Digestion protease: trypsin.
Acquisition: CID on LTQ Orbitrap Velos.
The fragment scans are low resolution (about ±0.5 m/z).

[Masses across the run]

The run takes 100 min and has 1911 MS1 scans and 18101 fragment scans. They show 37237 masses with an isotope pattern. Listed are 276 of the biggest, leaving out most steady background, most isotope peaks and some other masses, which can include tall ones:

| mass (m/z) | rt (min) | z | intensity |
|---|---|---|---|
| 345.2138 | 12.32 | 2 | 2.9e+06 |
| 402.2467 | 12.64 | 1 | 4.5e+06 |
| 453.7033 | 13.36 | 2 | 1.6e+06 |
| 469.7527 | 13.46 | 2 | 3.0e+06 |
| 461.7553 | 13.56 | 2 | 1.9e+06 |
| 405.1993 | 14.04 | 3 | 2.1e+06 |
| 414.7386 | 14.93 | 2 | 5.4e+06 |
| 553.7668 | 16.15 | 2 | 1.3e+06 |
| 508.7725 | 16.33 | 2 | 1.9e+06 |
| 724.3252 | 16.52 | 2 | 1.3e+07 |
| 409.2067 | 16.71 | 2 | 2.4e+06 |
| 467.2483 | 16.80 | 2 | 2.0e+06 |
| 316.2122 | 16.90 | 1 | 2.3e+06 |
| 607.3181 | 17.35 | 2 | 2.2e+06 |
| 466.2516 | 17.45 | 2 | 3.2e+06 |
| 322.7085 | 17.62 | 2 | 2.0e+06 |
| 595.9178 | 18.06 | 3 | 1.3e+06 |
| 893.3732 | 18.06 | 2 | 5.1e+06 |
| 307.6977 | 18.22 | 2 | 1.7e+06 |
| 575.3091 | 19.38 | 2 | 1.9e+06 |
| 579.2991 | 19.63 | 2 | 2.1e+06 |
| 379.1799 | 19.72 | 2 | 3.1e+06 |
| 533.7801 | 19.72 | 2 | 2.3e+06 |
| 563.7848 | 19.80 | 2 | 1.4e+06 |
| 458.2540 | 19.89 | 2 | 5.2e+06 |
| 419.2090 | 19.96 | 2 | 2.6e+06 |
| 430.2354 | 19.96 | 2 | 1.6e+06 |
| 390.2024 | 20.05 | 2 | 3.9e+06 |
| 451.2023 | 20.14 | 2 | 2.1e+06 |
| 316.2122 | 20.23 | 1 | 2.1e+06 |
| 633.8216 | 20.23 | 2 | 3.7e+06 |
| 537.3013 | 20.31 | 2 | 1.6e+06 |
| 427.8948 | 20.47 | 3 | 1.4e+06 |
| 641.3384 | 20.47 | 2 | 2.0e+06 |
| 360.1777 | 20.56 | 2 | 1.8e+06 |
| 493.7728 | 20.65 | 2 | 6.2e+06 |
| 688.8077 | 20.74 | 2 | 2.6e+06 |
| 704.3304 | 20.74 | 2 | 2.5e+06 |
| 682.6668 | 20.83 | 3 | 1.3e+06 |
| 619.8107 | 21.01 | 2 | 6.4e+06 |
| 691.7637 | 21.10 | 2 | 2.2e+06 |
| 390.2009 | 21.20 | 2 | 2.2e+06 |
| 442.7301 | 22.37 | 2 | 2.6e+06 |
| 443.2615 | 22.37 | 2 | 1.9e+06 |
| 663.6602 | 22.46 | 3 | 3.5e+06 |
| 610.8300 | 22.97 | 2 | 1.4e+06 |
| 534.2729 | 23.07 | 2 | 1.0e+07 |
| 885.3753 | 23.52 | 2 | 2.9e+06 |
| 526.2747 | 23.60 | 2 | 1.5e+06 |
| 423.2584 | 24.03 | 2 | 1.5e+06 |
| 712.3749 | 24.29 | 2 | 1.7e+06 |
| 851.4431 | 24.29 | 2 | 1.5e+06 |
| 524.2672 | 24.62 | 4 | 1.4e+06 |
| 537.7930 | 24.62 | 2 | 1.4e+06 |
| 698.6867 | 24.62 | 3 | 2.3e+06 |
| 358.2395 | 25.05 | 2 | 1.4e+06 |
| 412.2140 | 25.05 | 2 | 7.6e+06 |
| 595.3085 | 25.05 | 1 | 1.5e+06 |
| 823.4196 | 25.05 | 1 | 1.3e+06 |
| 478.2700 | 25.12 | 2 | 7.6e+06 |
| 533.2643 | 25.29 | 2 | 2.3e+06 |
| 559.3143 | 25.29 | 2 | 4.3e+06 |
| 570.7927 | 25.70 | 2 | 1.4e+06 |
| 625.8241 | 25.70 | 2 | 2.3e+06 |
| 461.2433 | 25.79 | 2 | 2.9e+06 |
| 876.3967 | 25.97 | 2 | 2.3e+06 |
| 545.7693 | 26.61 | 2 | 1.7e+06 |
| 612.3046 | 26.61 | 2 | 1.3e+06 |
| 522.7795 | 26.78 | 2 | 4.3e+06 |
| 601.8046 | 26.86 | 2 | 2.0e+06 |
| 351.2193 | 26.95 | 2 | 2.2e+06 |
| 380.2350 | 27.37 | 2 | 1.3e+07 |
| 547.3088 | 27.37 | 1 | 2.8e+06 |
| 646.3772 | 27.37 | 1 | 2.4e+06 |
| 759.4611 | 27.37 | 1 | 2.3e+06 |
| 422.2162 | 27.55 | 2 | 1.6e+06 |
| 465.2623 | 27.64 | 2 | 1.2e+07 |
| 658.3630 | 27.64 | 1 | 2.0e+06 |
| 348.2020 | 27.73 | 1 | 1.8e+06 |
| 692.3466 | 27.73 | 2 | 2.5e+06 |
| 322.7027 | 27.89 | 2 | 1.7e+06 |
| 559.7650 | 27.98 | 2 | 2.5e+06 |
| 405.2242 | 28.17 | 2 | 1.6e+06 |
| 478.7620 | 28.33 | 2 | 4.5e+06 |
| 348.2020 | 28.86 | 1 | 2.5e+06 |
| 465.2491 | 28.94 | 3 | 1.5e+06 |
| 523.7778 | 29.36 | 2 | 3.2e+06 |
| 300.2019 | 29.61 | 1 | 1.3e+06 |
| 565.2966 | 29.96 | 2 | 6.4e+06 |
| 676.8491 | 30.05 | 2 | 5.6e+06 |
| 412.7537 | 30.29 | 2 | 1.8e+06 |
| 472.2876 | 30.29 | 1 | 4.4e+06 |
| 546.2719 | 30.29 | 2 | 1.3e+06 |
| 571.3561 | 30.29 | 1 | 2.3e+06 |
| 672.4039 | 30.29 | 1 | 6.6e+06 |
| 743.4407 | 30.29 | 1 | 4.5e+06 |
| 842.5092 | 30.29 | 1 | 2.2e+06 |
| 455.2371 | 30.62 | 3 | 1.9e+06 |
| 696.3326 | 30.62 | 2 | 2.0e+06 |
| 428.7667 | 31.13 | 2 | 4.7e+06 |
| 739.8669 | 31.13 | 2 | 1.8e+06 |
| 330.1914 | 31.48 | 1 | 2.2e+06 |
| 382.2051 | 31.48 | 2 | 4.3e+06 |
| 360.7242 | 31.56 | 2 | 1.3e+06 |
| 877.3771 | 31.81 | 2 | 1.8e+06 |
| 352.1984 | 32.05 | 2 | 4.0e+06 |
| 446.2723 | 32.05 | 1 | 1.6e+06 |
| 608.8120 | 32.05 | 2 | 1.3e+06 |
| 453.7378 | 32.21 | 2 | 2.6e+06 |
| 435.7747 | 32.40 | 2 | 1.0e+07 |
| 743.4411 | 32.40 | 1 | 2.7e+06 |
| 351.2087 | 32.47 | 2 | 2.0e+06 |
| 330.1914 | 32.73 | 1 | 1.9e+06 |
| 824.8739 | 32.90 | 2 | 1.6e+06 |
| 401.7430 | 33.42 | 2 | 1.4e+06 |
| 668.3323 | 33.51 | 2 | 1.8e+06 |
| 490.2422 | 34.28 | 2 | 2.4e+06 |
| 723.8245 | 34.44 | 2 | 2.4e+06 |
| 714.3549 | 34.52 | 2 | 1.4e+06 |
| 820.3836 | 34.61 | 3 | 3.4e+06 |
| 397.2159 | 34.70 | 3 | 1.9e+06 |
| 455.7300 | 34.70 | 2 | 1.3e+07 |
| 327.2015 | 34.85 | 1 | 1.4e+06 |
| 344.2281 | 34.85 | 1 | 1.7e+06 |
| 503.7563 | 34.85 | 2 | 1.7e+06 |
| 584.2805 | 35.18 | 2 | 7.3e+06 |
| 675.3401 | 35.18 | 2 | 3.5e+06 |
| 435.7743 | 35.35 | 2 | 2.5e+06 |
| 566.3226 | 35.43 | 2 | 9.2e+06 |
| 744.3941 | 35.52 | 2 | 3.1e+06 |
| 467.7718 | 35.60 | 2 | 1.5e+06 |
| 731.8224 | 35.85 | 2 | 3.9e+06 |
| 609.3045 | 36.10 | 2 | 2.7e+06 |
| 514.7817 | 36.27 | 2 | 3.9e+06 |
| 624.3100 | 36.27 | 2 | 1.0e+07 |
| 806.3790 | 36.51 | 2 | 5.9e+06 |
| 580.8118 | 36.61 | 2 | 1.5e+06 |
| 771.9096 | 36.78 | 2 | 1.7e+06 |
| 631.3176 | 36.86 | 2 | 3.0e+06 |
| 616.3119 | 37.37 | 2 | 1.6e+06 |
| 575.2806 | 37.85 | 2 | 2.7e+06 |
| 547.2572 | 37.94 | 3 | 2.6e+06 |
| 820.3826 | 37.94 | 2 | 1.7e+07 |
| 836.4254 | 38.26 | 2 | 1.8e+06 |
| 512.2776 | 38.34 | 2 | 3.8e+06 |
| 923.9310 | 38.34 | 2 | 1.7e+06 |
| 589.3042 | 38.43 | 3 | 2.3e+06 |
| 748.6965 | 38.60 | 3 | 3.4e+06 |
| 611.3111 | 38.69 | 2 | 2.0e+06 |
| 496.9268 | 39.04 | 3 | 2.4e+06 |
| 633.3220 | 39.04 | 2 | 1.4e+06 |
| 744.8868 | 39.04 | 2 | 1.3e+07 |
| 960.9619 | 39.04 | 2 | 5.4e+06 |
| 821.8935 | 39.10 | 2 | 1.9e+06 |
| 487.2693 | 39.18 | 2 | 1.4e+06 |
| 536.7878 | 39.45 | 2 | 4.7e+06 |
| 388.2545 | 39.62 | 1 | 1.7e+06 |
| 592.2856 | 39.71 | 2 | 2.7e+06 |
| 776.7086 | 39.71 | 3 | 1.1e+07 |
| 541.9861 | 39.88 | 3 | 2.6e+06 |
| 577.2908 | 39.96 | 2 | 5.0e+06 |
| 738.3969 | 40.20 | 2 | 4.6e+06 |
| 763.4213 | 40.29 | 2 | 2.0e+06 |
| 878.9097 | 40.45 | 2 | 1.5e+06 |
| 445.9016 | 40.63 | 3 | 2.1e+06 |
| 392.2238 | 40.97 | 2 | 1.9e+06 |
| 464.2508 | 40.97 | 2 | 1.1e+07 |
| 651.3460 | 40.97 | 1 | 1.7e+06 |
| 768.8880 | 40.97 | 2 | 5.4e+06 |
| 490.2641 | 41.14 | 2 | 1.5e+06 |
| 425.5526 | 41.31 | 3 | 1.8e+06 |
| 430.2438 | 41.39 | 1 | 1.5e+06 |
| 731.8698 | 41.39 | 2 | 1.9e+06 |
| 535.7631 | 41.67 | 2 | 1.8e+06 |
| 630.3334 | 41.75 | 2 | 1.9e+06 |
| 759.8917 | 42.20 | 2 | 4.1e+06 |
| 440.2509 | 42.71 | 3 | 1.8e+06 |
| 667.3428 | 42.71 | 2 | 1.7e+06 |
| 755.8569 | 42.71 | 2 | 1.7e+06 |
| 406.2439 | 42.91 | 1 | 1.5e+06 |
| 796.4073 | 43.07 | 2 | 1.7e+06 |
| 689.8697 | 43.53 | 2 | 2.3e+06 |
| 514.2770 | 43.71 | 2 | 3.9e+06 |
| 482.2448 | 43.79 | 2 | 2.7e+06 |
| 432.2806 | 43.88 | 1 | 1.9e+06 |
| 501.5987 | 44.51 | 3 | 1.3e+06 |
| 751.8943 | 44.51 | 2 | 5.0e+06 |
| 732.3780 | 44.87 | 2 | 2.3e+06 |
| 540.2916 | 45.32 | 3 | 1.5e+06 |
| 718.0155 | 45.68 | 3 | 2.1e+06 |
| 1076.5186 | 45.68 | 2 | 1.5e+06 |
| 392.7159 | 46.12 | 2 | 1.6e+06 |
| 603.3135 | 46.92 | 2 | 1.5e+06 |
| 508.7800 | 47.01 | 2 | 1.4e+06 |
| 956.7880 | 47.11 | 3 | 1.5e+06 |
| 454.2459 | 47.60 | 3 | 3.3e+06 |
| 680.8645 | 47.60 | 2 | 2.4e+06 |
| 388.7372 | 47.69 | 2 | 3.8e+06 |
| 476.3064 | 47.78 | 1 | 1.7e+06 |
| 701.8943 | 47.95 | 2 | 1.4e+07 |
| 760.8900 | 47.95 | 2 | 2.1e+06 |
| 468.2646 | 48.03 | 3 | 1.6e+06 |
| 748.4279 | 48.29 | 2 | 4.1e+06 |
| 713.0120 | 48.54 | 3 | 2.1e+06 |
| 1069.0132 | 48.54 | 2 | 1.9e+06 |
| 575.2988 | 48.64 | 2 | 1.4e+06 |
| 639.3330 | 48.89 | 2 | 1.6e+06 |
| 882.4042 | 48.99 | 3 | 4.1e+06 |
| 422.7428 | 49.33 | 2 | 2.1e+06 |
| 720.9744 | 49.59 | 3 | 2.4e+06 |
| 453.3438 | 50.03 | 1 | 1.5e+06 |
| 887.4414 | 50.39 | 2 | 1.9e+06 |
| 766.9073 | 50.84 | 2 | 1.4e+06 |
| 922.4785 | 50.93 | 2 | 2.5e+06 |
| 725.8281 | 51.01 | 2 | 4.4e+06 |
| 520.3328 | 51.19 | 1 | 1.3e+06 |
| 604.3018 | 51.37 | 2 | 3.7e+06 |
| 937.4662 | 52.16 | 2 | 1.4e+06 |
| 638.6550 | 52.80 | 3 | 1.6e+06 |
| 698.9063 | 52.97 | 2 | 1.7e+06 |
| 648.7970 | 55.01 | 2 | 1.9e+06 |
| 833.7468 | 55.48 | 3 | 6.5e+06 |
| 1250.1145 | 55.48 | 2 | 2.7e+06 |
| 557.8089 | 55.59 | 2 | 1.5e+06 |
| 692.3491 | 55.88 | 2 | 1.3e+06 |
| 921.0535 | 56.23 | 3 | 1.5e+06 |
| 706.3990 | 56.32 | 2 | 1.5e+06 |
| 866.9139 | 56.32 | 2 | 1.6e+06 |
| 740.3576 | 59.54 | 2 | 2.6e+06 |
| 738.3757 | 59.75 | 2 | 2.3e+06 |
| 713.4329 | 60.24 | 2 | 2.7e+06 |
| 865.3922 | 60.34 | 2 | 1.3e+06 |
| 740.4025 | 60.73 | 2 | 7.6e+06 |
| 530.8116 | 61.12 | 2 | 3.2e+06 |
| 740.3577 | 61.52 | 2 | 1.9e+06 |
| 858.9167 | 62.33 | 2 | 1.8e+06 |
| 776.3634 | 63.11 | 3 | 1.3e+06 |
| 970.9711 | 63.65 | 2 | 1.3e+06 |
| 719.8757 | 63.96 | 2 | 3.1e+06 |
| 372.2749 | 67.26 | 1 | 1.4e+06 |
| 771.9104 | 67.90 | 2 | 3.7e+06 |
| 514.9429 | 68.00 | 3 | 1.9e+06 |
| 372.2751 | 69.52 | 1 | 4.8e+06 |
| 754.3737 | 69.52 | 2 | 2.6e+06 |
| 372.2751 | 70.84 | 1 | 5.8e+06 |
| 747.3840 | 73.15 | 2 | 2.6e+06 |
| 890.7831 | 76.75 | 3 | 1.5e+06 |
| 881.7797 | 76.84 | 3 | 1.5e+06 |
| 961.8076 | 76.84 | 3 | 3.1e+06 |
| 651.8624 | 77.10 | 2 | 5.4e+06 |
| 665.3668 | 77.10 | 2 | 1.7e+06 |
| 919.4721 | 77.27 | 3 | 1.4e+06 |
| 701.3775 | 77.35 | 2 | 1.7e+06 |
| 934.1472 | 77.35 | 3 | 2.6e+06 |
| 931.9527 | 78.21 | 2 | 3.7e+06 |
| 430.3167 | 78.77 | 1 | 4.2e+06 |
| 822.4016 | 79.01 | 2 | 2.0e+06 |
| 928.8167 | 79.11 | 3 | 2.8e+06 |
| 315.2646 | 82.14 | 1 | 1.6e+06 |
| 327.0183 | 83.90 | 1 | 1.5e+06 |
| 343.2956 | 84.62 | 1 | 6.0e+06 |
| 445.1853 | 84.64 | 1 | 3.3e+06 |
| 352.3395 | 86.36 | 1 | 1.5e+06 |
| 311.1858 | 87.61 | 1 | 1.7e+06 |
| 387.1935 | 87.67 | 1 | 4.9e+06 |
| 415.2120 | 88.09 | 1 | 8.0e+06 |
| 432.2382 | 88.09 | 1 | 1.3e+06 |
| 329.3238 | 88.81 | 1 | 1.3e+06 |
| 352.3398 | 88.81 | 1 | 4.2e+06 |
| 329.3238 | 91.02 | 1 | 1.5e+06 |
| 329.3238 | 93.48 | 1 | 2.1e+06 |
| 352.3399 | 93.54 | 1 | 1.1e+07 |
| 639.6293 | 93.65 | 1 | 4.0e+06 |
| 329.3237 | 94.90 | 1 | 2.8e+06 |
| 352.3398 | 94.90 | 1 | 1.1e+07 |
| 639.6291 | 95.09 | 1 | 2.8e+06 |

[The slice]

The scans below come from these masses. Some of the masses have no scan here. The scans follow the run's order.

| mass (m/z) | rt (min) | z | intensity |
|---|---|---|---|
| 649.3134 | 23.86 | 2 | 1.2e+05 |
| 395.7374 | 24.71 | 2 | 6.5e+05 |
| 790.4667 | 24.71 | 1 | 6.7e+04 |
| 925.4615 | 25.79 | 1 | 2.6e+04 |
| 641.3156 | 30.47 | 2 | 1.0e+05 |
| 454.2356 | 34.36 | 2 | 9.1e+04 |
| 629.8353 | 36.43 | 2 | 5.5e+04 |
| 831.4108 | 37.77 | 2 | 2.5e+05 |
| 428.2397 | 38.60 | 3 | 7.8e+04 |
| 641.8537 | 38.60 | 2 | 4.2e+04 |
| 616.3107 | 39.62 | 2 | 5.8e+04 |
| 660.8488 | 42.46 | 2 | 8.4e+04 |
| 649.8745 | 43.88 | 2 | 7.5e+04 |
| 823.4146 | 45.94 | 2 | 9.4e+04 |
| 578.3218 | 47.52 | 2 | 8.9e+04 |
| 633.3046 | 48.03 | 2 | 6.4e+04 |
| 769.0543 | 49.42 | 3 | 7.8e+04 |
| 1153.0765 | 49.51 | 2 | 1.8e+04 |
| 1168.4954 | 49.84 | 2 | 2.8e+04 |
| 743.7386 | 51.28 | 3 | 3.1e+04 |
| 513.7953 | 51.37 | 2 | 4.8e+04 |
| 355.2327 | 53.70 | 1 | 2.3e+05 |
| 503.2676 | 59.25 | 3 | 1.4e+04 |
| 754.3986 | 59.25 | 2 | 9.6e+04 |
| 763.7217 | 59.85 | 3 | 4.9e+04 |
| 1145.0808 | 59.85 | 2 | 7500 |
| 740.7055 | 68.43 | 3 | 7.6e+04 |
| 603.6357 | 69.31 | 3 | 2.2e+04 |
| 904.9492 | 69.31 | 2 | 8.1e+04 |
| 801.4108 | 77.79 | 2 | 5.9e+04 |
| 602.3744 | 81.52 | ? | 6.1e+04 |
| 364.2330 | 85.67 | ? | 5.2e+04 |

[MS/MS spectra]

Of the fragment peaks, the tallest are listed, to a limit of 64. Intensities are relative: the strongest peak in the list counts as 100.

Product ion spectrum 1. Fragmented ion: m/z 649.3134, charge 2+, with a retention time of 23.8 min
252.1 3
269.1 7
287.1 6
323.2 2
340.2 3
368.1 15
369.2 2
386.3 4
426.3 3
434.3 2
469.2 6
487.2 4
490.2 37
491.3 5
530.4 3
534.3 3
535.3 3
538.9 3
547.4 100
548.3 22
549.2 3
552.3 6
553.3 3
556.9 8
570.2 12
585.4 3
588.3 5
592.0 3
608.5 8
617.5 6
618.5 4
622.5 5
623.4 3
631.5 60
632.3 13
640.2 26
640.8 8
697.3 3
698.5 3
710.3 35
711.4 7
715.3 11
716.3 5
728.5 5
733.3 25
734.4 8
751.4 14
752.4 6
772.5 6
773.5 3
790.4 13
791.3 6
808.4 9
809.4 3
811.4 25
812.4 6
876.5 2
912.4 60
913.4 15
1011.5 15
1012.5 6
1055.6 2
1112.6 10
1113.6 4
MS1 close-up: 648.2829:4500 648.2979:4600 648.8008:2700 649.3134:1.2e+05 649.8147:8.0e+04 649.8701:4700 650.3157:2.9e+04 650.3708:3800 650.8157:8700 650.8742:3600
Marked peaks: 490.2 = y4 | 547.4 = y5 | 710.3 = y6 | 811.4 = y7 | 912.4 = y8 | 1011.5 = y9 | 1112.6 = y10 | 556.9 = y10^2+ | 287.1 = b3 | 386.3 = b4 | 487.2 = b5 | 588.3 = b6 | 751.4 = b7 | 808.4 = b8 | 269.1 = b3-H2O | 368.1 = b4-H2O | 469.2 = b5-H2O | 570.2 = b6-H2O | 733.3 = b7-H2O | 790.4 = b8-H2O | 640.2 = prec-H2O^2+ | 491.3 = y4 iso1 | 548.3 = y5 iso1 | 711.4 = y6 iso1 | 752.4 = b7 iso1 | 809.4 = b8 iso1 | 812.4 = y7 iso1 | 913.4 = y8 iso1 | 1012.5 = y9 iso1 | 1113.6 = y10 iso1
Interpretation: GQTVTTYGPAM(+15.99)R
Assignment confidence: 99%

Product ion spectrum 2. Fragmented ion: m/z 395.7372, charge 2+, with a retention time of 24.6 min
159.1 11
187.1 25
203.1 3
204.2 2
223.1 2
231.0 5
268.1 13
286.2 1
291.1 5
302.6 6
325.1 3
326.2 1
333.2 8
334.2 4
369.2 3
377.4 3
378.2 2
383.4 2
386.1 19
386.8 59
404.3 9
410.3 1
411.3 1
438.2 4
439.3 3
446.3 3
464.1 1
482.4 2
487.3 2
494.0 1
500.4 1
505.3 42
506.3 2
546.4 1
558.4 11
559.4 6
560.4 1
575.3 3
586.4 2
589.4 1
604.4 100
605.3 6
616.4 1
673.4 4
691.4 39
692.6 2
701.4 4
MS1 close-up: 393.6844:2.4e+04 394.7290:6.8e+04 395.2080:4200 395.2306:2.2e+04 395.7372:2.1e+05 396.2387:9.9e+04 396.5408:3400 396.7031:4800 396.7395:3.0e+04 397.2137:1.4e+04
Marked peaks: 291.1 = y3 | 404.3 = y4 | 505.3 = y5 | 604.4 = y6 | 302.6 = y6^2+ | 691.4 = y7 | 187.1 = b2 | 487.3 = y5-H2O | 673.4 = y7-H2O | 268.1 = b3-H2O | 369.2 = b4-H2O | 159.1 = a2 | 386.8 = prec-H2O^2+ | 506.3 = y5 iso1 | 605.3 = y6 iso1 | 692.6 = y7 iso1
Interpretation: VSVTLSGK
Assignment confidence: 99%

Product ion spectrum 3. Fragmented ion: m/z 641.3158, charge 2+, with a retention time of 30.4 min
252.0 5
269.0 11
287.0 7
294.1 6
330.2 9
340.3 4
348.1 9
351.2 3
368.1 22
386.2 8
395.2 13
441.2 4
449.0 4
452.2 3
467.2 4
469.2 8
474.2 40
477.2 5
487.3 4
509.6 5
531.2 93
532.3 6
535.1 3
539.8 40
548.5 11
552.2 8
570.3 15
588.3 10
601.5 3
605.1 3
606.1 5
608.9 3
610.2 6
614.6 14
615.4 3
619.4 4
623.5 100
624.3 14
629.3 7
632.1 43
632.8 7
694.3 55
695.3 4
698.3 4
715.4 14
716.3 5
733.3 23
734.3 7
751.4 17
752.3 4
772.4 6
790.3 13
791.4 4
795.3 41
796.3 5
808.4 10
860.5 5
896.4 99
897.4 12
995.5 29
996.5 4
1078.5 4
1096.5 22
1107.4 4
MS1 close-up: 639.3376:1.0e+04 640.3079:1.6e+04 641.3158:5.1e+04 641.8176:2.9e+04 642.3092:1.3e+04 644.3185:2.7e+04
Relative to scan 1, this peptide measures about 16.00 Da lighter. Shared peaks include scan 1's b3, b4, b5, b6, b7 and b8. Moved by the same mass: scan 1's y4 to 474.2, y5 to 531.2, y6 to 694.3, y7 to 795.3, y8 to 896.4.
Marked peaks: 474.2 = y4 | 531.2 = y5 | 694.3 = y6 | 795.3 = y7 | 896.4 = y8 | 995.5 = y9 | 1096.5 = y10 | 287.0 = b3 | 386.2 = b4 | 487.3 = b5 | 588.3 = b6 | 751.4 = b7 | 808.4 = b8 | 1107.4 = b11 | 1078.5 = y10-H2O | 539.8 = y10-H2O^2+ | 269.0 = b3-H2O | 368.1 = b4-H2O | 469.2 = b5-H2O | 570.3 = b6-H2O | 733.3 = b7-H2O | 790.3 = b8-H2O | 632.1 = prec-H2O^2+ | 532.3 = y5 iso1 | 695.3 = y6 iso1 | 752.3 = b7 iso1 | 796.3 = y7 iso1 | 897.4 = y8 iso1 | 996.5 = y9 iso1
Interpretation: GQTVTTYGPAMR
Assignment confidence: 99%

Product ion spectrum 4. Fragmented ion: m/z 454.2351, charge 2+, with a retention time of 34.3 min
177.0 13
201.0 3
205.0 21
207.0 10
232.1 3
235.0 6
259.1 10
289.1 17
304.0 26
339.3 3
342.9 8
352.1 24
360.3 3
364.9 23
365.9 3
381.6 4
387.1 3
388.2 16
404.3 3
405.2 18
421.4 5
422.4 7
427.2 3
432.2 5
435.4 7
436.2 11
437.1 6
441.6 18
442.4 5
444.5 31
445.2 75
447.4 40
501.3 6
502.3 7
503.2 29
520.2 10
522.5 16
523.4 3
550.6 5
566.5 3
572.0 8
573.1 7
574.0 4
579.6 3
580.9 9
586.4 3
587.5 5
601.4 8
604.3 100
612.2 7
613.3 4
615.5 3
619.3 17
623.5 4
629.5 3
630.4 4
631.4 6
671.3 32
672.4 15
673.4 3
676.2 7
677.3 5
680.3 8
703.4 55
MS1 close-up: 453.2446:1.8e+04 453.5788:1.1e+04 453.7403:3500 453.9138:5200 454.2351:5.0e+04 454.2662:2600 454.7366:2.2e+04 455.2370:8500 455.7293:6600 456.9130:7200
Marked peaks: 232.1 = y2 | 289.1 = y3 | 388.2 = y4 | 503.2 = y5 | 604.3 = y6 | 703.4 = y7 | 352.1 = y7^2+ | 205.0 = b2 | 304.0 = b3 | 405.2 = b4 | 520.2 = b5 | 619.3 = b6 | 676.2 = b7 | 387.1 = b4-H2O | 502.3 = b5-H2O | 177.0 = a2 | 445.2 = prec-H2O^2+
Interpretation: GFVTDVGGR
Assignment confidence: 99%

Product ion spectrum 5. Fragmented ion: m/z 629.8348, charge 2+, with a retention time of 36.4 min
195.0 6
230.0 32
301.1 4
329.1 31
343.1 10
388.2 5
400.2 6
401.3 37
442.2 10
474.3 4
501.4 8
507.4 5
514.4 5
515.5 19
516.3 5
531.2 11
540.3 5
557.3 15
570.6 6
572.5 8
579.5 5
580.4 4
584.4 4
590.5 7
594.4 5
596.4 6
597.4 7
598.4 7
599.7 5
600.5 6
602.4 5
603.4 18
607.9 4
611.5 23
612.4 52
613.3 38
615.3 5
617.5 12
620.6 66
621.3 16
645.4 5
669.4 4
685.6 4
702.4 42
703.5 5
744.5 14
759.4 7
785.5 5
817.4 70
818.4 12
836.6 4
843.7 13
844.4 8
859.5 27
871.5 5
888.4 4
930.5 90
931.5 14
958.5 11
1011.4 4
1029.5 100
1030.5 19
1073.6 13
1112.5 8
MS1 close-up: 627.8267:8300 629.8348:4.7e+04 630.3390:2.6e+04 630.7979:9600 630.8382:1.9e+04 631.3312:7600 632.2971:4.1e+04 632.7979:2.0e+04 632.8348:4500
Marked peaks: 474.3 = y4 | 531.2 = y5 | 645.4 = y6 | 702.4 = y7 | 817.4 = y8 | 930.5 = y9 | 1029.5 = y10 | 515.5 = y10^2+ | 230.0 = b2 | 329.1 = b3 | 442.2 = b4 | 557.3 = b5 | 785.5 = b8 | 1112.5 = b11 | 1011.4 = y10-H2O | 540.3 = b5-NH3 | 301.1 = a3 | 620.6 = prec-H2O^2+ | 703.5 = y7 iso1 | 818.4 = y8 iso1 | 931.5 = y9 iso1 | 1030.5 = y10 iso1
Interpretation: TQVLDGNGDVIK
Assignment confidence: 99%

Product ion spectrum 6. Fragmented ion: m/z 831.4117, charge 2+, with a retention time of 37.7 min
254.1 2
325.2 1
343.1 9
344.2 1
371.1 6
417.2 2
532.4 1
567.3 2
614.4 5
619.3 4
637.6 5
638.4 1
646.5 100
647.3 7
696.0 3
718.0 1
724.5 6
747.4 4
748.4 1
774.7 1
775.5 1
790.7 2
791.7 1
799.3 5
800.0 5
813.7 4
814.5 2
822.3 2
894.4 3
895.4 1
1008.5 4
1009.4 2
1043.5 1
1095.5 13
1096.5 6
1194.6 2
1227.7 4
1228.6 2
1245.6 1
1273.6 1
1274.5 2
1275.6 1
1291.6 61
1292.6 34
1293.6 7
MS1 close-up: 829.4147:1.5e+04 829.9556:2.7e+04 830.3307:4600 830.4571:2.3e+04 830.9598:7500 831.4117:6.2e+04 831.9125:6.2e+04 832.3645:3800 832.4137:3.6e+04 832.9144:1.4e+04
Marked peaks: 417.2 = y3 | 619.3 = y5 | 747.4 = y7 | 894.4 = y8 | 1008.5 = y9 | 1095.5 = y10 | 1291.6 = y12 | 646.5 = y12^2+ | 696.0 = y13^2+ | 724.5 = y14^2+ | 371.1 = b4 | 567.3 = b6 | 1043.5 = b11 | 1245.6 = b13 | 1274.5 = y12-NH3 | 254.1 = b3-H2O | 1227.7 = b13-H2O | 343.1 = a4 | 748.4 = y7 iso1 | 895.4 = y8 iso1 | 1009.4 = y9 iso1 | 1096.5 = y10 iso1 | 1275.6 = y12-NH3 iso1 | 1292.6 = y12 iso1
Interpretation: LTGVPVSNM(+15.99)GASDIER
Assignment confidence: 99%

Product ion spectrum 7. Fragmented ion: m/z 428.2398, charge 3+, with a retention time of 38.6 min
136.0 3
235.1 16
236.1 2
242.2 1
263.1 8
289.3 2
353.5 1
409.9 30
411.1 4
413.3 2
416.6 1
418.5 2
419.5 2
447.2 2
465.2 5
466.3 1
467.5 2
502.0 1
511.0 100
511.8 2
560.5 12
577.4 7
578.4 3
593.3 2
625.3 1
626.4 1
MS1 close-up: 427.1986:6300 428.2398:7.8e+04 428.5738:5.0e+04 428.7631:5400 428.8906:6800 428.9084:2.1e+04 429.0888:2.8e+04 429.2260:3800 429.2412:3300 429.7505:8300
Marked peaks: 577.4 = y5 | 409.9 = y7^2+ | 511.0 = y9^2+ | 263.1 = b2 | 465.2 = b4 | 235.1 = a2 | 466.3 = b4 iso1
Interpretation: YVSDLKPYIGK
Assignment confidence: 99%

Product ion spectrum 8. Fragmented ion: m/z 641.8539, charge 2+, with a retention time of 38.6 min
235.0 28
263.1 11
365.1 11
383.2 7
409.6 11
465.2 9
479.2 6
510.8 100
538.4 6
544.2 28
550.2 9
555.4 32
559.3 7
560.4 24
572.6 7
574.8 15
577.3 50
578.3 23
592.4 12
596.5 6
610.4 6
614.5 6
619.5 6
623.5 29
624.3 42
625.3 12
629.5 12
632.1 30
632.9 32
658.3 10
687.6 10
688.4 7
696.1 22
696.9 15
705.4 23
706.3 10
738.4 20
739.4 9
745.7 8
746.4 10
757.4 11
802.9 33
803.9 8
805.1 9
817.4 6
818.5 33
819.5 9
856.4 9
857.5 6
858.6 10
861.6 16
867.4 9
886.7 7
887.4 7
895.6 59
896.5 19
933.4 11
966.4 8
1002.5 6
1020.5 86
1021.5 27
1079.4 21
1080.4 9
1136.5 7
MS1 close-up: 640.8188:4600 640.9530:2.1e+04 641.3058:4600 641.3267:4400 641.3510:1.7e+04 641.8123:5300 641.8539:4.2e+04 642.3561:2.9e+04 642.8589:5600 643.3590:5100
The same neutral mass as scan 7, at another charge and at about the same time. The peaks in common include scan 7's b2, b4, y5, y7^2+ and y9^2+.
Marked peaks: 577.3 = y5 | 705.4 = y6 | 818.5 = y7 | 409.6 = y7^2+ | 933.4 = y8 | 1020.5 = y9 | 510.8 = y9^2+ | 263.1 = b2 | 465.2 = b4 | 966.4 = b8 | 1079.4 = b9 | 1136.5 = b10 | 559.3 = y5-H2O | 1002.5 = y9-H2O | 235.0 = a2 | 550.2 = a5 | 632.9 = prec-H2O^2+ | 819.5 = y7 iso1 | 1021.5 = y9 iso1 | 1080.4 = b9 iso1
Interpretation: YVSDLKPYIGK
Assignment confidence: 99%

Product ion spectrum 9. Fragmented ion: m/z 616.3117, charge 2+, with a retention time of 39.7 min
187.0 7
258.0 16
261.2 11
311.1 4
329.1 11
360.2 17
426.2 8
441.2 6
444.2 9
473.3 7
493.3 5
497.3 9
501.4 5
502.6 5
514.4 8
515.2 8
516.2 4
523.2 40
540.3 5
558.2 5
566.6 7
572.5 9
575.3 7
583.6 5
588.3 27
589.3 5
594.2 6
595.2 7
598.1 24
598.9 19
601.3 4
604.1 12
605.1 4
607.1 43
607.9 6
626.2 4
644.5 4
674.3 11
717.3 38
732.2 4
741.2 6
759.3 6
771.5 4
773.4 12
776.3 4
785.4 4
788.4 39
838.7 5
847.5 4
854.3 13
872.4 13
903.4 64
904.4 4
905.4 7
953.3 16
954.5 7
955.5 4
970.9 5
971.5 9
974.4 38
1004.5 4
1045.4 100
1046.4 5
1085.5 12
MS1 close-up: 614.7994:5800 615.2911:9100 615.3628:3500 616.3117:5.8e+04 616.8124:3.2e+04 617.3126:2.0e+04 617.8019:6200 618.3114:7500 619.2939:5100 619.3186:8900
Marked peaks: 261.2 = y2 | 360.2 = y3 | 473.3 = y4 | 588.3 = y5 | 717.3 = y6 | 788.4 = y7 | 903.4 = y8 | 974.4 = y9 | 1045.4 = y10 | 523.2 = y10^2+ | 187.0 = b2 | 258.0 = b3 | 329.1 = b4 | 444.2 = b5 | 515.2 = b6 | 759.3 = b8 | 872.4 = b9 | 971.5 = b10 | 1085.5 = b11 | 311.1 = b4-H2O | 426.2 = b5-H2O | 497.3 = b6-H2O | 626.2 = b7-H2O | 854.3 = b9-H2O | 607.1 = prec-H2O^2+ | 589.3 = y5 iso1 | 904.4 = y8 iso1 | 1046.4 = y10 iso1
Interpretation: SVAADAEDIVNK
Assignment confidence: 99%

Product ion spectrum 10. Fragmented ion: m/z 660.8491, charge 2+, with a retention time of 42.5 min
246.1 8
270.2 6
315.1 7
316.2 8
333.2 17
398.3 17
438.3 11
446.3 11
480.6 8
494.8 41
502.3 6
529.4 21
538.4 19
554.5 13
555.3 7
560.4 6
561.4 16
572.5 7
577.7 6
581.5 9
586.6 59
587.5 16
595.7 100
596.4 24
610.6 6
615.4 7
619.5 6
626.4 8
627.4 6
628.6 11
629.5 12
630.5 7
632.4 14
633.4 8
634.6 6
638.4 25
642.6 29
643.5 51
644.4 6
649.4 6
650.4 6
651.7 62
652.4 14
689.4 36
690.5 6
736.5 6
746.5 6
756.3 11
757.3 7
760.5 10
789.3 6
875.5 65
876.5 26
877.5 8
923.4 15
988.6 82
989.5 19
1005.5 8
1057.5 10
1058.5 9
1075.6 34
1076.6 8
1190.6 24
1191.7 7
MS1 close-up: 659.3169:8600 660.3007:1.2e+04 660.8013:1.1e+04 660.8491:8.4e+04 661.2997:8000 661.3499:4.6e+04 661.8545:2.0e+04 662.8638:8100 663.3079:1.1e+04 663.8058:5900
Marked peaks: 246.1 = y2 | 333.2 = y3 | 446.3 = y4 | 632.4 = y6 | 760.5 = y7 | 923.4 = y8 | 398.3 = b4 | 561.4 = b5 | 689.4 = b6 | 746.5 = b7 | 875.5 = b8 | 438.3 = b8^2+ | 988.6 = b9 | 494.8 = b9^2+ | 1075.6 = b10 | 538.4 = b10^2+ | 595.7 = b11^2+ | 315.1 = y3-H2O | 316.2 = y3-NH3 | 615.4 = y6-NH3 | 1057.5 = b10-H2O | 651.7 = prec-H2O^2+ | 633.4 = y6 iso1 | 690.5 = b6 iso1 | 876.5 = b8 iso1 | 989.5 = b9 iso1 | 1076.6 = b10 iso1
Interpretation: RGAIYQGEISNL
Assignment confidence: 99%

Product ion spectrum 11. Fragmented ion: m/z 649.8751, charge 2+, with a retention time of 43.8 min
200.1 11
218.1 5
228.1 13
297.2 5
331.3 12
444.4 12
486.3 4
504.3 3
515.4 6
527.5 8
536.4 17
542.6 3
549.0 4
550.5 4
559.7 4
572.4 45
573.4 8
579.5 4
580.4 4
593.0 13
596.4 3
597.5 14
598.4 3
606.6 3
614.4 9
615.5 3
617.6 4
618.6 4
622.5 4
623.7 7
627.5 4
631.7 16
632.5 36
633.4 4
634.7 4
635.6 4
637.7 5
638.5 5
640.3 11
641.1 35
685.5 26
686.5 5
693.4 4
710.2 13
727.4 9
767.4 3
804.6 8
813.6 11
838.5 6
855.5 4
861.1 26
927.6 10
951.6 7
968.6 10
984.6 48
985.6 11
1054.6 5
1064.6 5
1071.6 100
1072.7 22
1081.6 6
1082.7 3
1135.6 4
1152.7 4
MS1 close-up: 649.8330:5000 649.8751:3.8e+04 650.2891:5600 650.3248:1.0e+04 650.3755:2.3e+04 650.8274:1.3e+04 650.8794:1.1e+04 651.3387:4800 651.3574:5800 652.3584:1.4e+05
Marked peaks: 218.1 = y2 | 331.3 = y3 | 444.4 = y4 | 515.4 = y5 | 572.4 = y6 | 685.5 = y7 | 813.6 = y8 | 927.6 = y9 | 984.6 = y10 | 1071.6 = y11 | 536.4 = y11^2+ | 593.0 = y12^2+ | 228.1 = b2 | 486.3 = b5 | 614.4 = b6 | 727.4 = b7 | 855.5 = b9 | 968.6 = b10 | 1081.6 = b11 | 1152.7 = b12 | 1054.6 = y11-NH3 | 297.2 = b3-H2O | 596.4 = b6-H2O | 767.4 = b8-NH3 | 838.5 = b9-NH3 | 951.6 = b10-NH3 | 1064.6 = b11-NH3 | 1135.6 = b12-NH3 | 200.1 = a2 or y2-H2O | 641.1 = prec-H2O^2+ | 573.4 = y6 iso1 | 615.5 = b6 iso1 | 686.5 = y7 iso1 | 985.6 = y10 iso1 | 1072.7 = y11 iso1 | 1082.7 = b11 iso1
Interpretation: NLSGNQIGAIIAK
Assignment confidence: 99%

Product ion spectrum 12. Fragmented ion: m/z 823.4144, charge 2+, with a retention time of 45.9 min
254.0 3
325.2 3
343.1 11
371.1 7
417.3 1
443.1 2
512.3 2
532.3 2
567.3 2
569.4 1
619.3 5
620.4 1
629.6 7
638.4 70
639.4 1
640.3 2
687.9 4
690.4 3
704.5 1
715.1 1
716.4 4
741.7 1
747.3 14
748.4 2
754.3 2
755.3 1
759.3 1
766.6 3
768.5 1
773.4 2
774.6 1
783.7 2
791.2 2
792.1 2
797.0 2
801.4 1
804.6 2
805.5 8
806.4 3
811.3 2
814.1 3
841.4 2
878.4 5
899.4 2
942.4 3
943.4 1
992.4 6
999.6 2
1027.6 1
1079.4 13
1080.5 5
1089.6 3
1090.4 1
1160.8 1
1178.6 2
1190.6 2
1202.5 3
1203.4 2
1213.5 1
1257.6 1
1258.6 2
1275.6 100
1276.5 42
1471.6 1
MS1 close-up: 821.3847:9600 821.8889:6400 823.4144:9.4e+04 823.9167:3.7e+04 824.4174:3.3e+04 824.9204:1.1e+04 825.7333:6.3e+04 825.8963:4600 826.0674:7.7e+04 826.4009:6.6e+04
Relative to scan 6, the neutral mass is about 15.99 Da lighter. The peaks in common include scan 6's b4, b6, y5 and y7. Shifted by that mass, divided by the ion's charge: that scan's y8 to 878.4, y9 to 992.4, y10 to 1079.4, y12 to 1275.6, y12^2+ to 638.4.
Marked peaks: 619.3 = y5 | 690.4 = y6 | 747.3 = y7 | 878.4 = y8 | 992.4 = y9 | 1079.4 = y10 | 1275.6 = y12 | 638.4 = y12^2+ | 687.9 = y13^2+ | 716.4 = y14^2+ | 371.1 = b4 | 567.3 = b6 | 899.4 = b9 | 1258.6 = y12-NH3 | 254.0 = b3-H2O | 343.1 = a4 | 620.4 = y5 iso1 | 748.4 = y7 iso1 | 1080.5 = y10 iso1 | 1276.5 = y12 iso1
Interpretation: LTGVPVSNMGASDIER
Assignment confidence: 99%

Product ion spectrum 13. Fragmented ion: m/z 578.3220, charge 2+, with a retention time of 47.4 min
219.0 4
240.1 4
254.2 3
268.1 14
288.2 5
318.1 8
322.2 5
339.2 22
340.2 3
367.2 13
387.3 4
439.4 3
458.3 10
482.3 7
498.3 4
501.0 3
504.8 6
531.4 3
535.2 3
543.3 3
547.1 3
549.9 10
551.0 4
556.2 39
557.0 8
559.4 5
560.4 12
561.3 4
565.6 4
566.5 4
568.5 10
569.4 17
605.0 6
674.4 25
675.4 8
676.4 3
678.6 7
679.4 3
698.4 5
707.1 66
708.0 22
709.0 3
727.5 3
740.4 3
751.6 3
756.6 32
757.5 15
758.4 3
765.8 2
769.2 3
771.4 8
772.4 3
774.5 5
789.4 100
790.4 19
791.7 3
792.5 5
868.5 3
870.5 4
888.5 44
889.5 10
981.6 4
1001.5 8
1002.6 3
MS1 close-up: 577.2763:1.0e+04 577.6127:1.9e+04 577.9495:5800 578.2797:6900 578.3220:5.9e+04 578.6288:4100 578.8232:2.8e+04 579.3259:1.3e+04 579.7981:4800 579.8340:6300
Marked peaks: 288.2 = y2 | 387.3 = y3 | 458.3 = y4 | 674.4 = y6 | 789.4 = y7 | 888.5 = y8 | 1001.5 = y9 | 549.9 = y10^2+ | 268.1 = b3 | 367.2 = b4 | 482.3 = b5 | 698.4 = b7 | 868.5 = b9 | 981.6 = b10 | 771.4 = y7-H2O | 870.5 = y8-H2O | 240.1 = a3 | 339.2 = a4 | 569.4 = prec-H2O^2+ | 675.4 = y6 iso1 | 790.4 = y7 iso1 | 889.5 = y8 iso1 | 1002.6 = y9 iso1
Interpretation: GPLVDTDAVIR
Assignment confidence: 99%

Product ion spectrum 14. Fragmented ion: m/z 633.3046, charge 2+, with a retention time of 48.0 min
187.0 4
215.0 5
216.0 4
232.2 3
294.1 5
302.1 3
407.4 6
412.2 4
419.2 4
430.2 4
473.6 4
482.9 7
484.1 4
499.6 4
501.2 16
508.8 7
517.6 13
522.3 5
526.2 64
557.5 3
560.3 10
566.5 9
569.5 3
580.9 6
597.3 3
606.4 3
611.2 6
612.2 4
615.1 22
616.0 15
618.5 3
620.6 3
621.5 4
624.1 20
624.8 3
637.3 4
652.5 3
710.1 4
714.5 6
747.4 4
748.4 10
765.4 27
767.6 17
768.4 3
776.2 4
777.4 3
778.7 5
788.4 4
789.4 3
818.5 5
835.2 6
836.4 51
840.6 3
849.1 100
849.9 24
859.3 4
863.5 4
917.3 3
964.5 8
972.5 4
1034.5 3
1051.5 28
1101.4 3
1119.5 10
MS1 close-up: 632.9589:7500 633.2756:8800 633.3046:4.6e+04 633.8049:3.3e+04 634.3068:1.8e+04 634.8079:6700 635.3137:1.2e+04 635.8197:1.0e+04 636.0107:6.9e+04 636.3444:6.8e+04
Marked peaks: 294.1 = y2 | 407.4 = y3 | 522.3 = y4 | 637.3 = y5 | 765.4 = y6 | 836.4 = y7 | 964.5 = y8 | 482.9 = y8^2+ | 1051.5 = y9 | 526.2 = y9^2+ | 215.0 = b2 | 302.1 = b3 | 430.2 = b4 | 501.2 = b5 | 859.3 = b8 | 972.5 = b9 | 1119.5 = b10 | 747.4 = y6-H2O | 748.4 = y6-NH3 | 818.5 = y7-H2O | 1034.5 = y9-NH3 | 517.6 = y9-H2O^2+ | 412.2 = b4-H2O | 611.2 = b6-H2O | 187.0 = a2 | 624.1 = prec-H2O^2+
Interpretation: DVSQAQN(+0.98)DLFK
Assignment confidence: 98%

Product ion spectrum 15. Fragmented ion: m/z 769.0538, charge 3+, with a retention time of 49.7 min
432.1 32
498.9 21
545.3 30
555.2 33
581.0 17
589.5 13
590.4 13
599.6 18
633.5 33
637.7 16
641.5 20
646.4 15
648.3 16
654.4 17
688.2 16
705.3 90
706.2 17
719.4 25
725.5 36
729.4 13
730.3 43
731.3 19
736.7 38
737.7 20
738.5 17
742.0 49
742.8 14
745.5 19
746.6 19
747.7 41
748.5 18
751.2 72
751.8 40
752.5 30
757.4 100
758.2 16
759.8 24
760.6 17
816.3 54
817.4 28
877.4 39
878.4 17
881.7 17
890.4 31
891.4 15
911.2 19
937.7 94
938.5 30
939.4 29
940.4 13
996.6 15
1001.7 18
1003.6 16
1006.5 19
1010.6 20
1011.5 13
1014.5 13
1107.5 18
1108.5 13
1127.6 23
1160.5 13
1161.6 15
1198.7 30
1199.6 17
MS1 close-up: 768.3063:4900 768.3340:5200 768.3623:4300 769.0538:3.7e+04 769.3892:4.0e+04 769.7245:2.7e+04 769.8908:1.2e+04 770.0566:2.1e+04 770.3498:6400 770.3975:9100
Marked peaks: 432.1 = y3 | 545.3 = y4 | 730.3 = y6 | 877.4 = y7 | 1006.5 = y8 | 1107.5 = y9 | 646.4 = y11^2+ | 745.5 = y13^2+ | 816.3 = b8 | 1014.5 = b10 | 1127.6 = b11 | 1198.7 = b12 | 937.7 = b18^2+ | 1001.7 = b19^2+ | 498.9 = b10-H2O^2+ | 641.5 = b13-H2O^2+ | 731.3 = y6 iso1 | 817.4 = b8 iso1 | 878.4 = y7 iso1 | 1108.5 = y9 iso1 | 1199.6 = b12 iso1
Interpretation: IPSAVGYQPTLATEM(+15.99)GQLQER
Assignment confidence: 99%

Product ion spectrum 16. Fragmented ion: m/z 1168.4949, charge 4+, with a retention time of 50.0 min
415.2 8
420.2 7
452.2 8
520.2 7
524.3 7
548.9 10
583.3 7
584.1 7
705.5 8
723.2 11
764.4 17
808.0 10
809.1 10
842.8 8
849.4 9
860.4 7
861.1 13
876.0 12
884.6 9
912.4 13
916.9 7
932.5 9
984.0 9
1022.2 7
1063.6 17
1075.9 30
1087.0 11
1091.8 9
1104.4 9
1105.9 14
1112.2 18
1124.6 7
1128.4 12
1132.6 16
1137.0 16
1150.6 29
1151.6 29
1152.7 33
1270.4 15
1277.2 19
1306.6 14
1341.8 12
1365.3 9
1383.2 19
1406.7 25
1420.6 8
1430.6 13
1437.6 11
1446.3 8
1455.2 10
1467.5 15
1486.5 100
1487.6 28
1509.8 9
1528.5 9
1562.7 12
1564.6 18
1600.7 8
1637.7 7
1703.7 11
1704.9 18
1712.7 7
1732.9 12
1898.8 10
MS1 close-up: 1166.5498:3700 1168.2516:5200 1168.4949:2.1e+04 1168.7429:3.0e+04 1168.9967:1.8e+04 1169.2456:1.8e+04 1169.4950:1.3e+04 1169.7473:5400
Marked peaks: nothing assigned
Interpretation: no confident match

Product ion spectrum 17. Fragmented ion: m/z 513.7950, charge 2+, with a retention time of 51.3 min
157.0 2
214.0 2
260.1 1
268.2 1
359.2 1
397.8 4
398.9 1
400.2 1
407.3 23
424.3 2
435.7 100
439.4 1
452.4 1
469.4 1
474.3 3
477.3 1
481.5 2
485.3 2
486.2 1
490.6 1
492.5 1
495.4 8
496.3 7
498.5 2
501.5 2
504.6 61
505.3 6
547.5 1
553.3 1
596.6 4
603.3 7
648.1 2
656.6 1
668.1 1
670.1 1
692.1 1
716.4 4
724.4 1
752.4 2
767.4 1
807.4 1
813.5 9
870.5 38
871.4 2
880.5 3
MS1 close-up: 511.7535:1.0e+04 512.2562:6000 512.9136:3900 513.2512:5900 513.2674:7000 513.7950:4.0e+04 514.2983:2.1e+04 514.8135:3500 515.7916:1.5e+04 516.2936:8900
Marked peaks: 474.3 = y4 | 603.3 = y5 | 716.4 = y6 | 813.5 = y7 | 407.3 = y7^2+ | 870.5 = y8 | 435.7 = y8^2+ | 485.3 = y9^2+ | 424.3 = b5 | 880.5 = b9 | 504.6 = prec-H2O^2+ | 871.4 = y8 iso1
Interpretation: GVGPIEDVLK
Assignment confidence: 99%

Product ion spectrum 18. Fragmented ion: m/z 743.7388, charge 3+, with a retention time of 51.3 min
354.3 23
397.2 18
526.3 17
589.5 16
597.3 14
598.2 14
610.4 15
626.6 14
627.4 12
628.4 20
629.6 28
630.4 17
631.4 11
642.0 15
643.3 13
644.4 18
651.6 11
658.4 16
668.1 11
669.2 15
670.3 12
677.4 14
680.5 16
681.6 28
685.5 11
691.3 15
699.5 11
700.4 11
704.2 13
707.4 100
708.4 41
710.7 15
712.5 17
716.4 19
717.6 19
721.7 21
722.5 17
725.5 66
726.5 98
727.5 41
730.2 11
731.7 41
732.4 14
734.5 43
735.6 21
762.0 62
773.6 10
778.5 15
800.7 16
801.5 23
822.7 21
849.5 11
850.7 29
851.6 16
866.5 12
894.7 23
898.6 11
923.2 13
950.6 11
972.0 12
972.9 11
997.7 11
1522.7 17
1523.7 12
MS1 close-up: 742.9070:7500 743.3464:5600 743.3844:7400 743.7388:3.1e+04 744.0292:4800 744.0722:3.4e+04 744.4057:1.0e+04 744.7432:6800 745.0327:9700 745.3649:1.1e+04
Marked peaks: 610.4 = y5 | 707.4 = y6 | 354.3 = y6^2+ | 778.5 = y7 | 849.5 = y8 | 822.7 = y17^2+ | 894.7 = y19^2+ | 643.3 = b8 | 691.3 = b16^2+ | 726.5 = b17^2+ | 1522.7 = b18 | 762.0 = b18^2+ | 923.2 = b21^2+ | 972.0 = b22^2+ | 801.5 = b19-H2O^2+ | 708.4 = y6 iso1 | 1523.7 = b18 iso1
Interpretation: GTVALGSGPGVAVQDAAAPPQPLR
Assignment confidence: 90%

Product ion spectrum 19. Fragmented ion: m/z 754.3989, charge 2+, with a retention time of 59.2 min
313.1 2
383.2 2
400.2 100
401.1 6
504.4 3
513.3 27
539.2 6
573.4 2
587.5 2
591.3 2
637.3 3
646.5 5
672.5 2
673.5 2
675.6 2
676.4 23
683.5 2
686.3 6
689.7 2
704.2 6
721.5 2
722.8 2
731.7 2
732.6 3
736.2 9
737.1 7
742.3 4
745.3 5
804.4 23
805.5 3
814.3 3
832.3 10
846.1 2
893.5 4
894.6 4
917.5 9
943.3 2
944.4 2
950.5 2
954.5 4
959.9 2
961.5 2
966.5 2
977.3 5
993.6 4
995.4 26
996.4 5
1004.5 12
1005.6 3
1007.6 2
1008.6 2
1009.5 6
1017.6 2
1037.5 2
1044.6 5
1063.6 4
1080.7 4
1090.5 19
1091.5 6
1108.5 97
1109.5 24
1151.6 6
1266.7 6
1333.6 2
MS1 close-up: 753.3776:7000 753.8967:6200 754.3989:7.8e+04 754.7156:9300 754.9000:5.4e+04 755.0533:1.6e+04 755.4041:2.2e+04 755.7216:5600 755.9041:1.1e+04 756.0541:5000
Marked peaks: 400.2 = y3 | 513.3 = y4 | 676.4 = y5 | 804.4 = y6 | 917.5 = y7 | 1004.5 = y8 | 1151.6 = y9 | 1266.7 = y10 | 591.3 = b6 | 832.3 = b8 | 995.4 = b9 | 1108.5 = b10 | 1333.6 = b12 | 383.2 = y3-NH3 | 686.3 = b7-H2O | 814.3 = b8-H2O | 1090.5 = b10-H2O | 745.3 = prec-H2O^2+ | 401.1 = y3 iso1 | 805.5 = y6 iso1 | 996.4 = b9 iso1 | 1005.6 = y8 iso1 | 1109.5 = b10 iso1
Interpretation: AAVDFSIQYIPQR
Assignment confidence: 99%

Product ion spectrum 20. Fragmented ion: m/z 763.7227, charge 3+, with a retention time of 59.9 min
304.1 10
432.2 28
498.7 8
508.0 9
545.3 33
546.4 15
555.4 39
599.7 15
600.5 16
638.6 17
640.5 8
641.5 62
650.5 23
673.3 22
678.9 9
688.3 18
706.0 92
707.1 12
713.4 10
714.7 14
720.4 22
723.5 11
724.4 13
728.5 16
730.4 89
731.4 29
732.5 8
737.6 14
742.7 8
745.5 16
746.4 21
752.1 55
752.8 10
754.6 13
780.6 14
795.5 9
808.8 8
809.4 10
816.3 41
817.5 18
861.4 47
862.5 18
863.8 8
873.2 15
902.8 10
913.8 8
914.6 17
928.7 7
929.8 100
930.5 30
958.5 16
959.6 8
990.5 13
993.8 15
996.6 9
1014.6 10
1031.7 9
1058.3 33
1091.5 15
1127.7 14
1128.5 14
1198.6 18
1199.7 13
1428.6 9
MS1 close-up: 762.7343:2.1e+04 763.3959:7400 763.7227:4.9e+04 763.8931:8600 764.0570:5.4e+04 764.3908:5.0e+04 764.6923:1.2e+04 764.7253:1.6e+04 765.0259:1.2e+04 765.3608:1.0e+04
Compared with scan 15, the neutral mass is about 15.99 Da lighter. Shared peaks include that scan's b8, b10, b11, b12, y3, y4 and y6. Shifted by that mass, divided by the ion's charge: that scan's b18^2+ to 929.8, b19^2+ to 993.8, y7 to 861.4, y8 to 990.5, y9 to 1091.5.
Marked peaks: 304.1 = y2 | 432.2 = y3 | 545.3 = y4 | 673.3 = y5 | 730.4 = y6 | 861.4 = y7 | 990.5 = y8 | 1091.5 = y9 | 638.6 = y11^2+ | 737.6 = y13^2+ | 996.6 = y18^2+ | 688.3 = b7 | 816.3 = b8 | 1014.6 = b10 | 508.0 = b10^2+ | 1127.7 = b11 | 1198.6 = b12 | 599.7 = b12^2+ | 650.5 = b13^2+ | 1428.6 = b14 | 780.6 = b15^2+ | 808.8 = b16^2+ | 873.2 = b17^2+ | 929.8 = b18^2+ | 993.8 = b19^2+ | 1058.3 = b20^2+ | 728.5 = y13-H2O^2+ | 498.7 = b10-H2O^2+ | 555.4 = b11-H2O^2+ | 641.5 = b13-H2O^2+ | 706.0 = b14-H2O^2+ | 546.4 = y4 iso1 | 731.4 = y6 iso1 | 862.5 = y7 iso1 | 1199.7 = b12 iso1
Interpretation: IPSAVGYQPTLATEMGQLQER
Assignment confidence: 99%

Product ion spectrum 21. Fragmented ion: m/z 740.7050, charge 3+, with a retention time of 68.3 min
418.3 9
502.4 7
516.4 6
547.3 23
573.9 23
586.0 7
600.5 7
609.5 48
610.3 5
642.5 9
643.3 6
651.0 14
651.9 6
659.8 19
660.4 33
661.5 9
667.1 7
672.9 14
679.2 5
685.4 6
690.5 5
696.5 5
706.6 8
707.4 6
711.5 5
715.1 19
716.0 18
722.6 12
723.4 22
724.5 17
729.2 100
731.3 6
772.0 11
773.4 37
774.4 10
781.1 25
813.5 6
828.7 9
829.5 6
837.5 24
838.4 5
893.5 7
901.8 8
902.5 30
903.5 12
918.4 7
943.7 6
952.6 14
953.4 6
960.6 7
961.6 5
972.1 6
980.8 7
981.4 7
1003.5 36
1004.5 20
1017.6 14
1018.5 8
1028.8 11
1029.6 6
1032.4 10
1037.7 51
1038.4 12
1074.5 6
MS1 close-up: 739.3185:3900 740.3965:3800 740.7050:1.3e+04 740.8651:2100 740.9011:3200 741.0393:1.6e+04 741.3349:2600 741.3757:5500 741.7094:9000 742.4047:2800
Marked peaks: 418.3 = y4 | 547.3 = y5 | 660.4 = y6 | 773.4 = y7 | 902.5 = y8 | 1003.5 = y9 | 1074.5 = y10 | 1017.6 = y18^2+ | 918.4 = b8 | 1032.4 = b9 | 573.9 = b10^2+ | 609.5 = b11^2+ | 659.8 = b12^2+ | 781.1 = b14^2+ | 837.5 = b15^2+ | 952.6 = b17^2+ | 1037.7 = b19^2+ | 651.0 = b12-H2O^2+ | 772.0 = b14-H2O^2+ | 661.5 = y6 iso1 | 774.4 = y7 iso1 | 903.5 = y8 iso1 | 1004.5 = y9 iso1
Interpretation: DAPKYDDLNNATEILETGIK
Assignment confidence: 99%

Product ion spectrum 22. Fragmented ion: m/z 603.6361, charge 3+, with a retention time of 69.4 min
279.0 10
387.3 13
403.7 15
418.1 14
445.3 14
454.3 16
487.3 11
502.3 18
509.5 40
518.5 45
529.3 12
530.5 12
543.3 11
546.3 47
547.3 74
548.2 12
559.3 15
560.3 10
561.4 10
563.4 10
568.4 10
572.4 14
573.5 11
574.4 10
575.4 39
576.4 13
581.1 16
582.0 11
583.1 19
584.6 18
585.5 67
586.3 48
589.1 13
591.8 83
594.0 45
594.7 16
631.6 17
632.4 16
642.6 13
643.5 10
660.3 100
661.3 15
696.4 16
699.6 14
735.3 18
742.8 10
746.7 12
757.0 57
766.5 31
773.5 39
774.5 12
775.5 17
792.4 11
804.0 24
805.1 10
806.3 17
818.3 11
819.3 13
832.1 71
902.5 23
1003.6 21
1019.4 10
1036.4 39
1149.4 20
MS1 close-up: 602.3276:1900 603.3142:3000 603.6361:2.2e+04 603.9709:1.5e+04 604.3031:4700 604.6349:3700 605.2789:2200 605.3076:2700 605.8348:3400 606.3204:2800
Relative to scan 21, this peptide measures about 411.21 Da lighter. The peaks in common include scan 21's y4, y5, y6, y7, y8 and y9. Shifted by that mass, divided by the ion's charge: that scan's b12^2+ to 454.3 (b8^2+ here), b14^2+ to 575.4 (b10^2+ here), b19^2+ to 832.1 (b15^2+ here).
Marked peaks: 418.1 = y4 | 547.3 = y5 | 660.3 = y6 | 773.5 = y7 | 387.3 = y7^2+ | 902.5 = y8 | 1003.6 = y9 | 502.3 = y9^2+ | 594.7 = y11^2+ | 279.0 = b2 | 735.3 = b6 | 806.3 = b7 | 454.3 = b8^2+ | 1036.4 = b9 | 518.5 = b9^2+ | 575.4 = b10^2+ | 696.4 = b12^2+ | 775.5 = b14^2+ | 832.1 = b15^2+ | 445.3 = b8-H2O^2+ | 548.2 = y5 iso1 | 661.3 = y6 iso1 | 774.5 = y7 iso1
Interpretation: YDDLNNATEILETGIK
Assignment confidence: 99%

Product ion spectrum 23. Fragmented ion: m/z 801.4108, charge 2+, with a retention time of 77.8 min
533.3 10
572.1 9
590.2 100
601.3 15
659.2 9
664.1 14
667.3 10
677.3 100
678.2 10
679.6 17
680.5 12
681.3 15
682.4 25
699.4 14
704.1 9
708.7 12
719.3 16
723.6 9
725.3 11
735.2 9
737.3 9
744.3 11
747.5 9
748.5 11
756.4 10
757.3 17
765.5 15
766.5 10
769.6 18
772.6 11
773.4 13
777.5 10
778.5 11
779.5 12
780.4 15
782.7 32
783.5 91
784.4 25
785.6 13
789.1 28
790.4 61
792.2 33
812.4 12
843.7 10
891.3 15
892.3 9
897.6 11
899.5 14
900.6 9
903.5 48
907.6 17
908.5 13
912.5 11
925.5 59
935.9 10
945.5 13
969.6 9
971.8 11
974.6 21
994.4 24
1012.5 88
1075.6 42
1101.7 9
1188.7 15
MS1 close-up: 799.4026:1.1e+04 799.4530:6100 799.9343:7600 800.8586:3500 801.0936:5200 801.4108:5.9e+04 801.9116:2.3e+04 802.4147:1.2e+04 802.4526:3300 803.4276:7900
Marked peaks: 533.3 = y4 | 590.2 = y5 | 677.3 = y6 | 790.4 = y7 | 903.5 = y8 | 974.6 = y9 | 1075.6 = y10 | 1188.7 = y11 | 699.4 = b7 | 812.4 = b8 | 925.5 = b9 | 1012.5 = b10 | 681.3 = b7-H2O | 792.2 = prec-H2O^2+ | 678.2 = y6 iso1
Interpretation: DNALLTALISGNDER
Assignment confidence: 99%

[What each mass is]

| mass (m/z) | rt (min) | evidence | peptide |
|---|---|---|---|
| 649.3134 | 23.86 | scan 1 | GQTVTTYGPAM(+15.99)R |
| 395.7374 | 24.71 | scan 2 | VSVTLSGK |
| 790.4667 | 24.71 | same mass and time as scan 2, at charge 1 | VSVTLSGK |
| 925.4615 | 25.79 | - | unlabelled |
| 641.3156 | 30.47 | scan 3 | GQTVTTYGPAMR |
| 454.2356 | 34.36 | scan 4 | GFVTDVGGR |
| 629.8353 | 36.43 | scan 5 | TQVLDGNGDVIK |
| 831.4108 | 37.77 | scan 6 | LTGVPVSNM(+15.99)GASDIER |
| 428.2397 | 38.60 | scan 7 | YVSDLKPYIGK |
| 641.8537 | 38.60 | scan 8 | YVSDLKPYIGK |
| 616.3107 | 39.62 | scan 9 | SVAADAEDIVNK |
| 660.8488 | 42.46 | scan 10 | RGAIYQGEISNL |
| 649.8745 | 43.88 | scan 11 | NLSGNQIGAIIAK |
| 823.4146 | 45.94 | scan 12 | LTGVPVSNMGASDIER |
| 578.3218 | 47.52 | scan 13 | GPLVDTDAVIR |
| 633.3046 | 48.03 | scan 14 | DVSQAQN(+0.98)DLFK |
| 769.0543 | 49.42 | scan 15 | IPSAVGYQPTLATEM(+15.99)GQLQER |
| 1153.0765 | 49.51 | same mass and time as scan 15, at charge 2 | IPSAVGYQPTLATEM(+15.99)GQLQER |
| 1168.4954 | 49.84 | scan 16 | unlabelled |
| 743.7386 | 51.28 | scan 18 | GTVALGSGPGVAVQDAAAPPQPLR |
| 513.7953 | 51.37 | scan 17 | GVGPIEDVLK |
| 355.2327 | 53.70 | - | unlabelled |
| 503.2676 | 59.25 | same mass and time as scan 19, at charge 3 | AAVDFSIQYIPQR |
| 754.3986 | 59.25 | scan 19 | AAVDFSIQYIPQR |
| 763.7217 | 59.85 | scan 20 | IPSAVGYQPTLATEMGQLQER |
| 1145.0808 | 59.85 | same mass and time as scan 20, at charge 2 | IPSAVGYQPTLATEMGQLQER |
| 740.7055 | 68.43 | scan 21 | DAPKYDDLNNATEILETGIK |
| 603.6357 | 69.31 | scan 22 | YDDLNNATEILETGIK |
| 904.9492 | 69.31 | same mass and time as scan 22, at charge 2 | YDDLNNATEILETGIK |
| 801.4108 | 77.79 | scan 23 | DNALLTALISGNDER |
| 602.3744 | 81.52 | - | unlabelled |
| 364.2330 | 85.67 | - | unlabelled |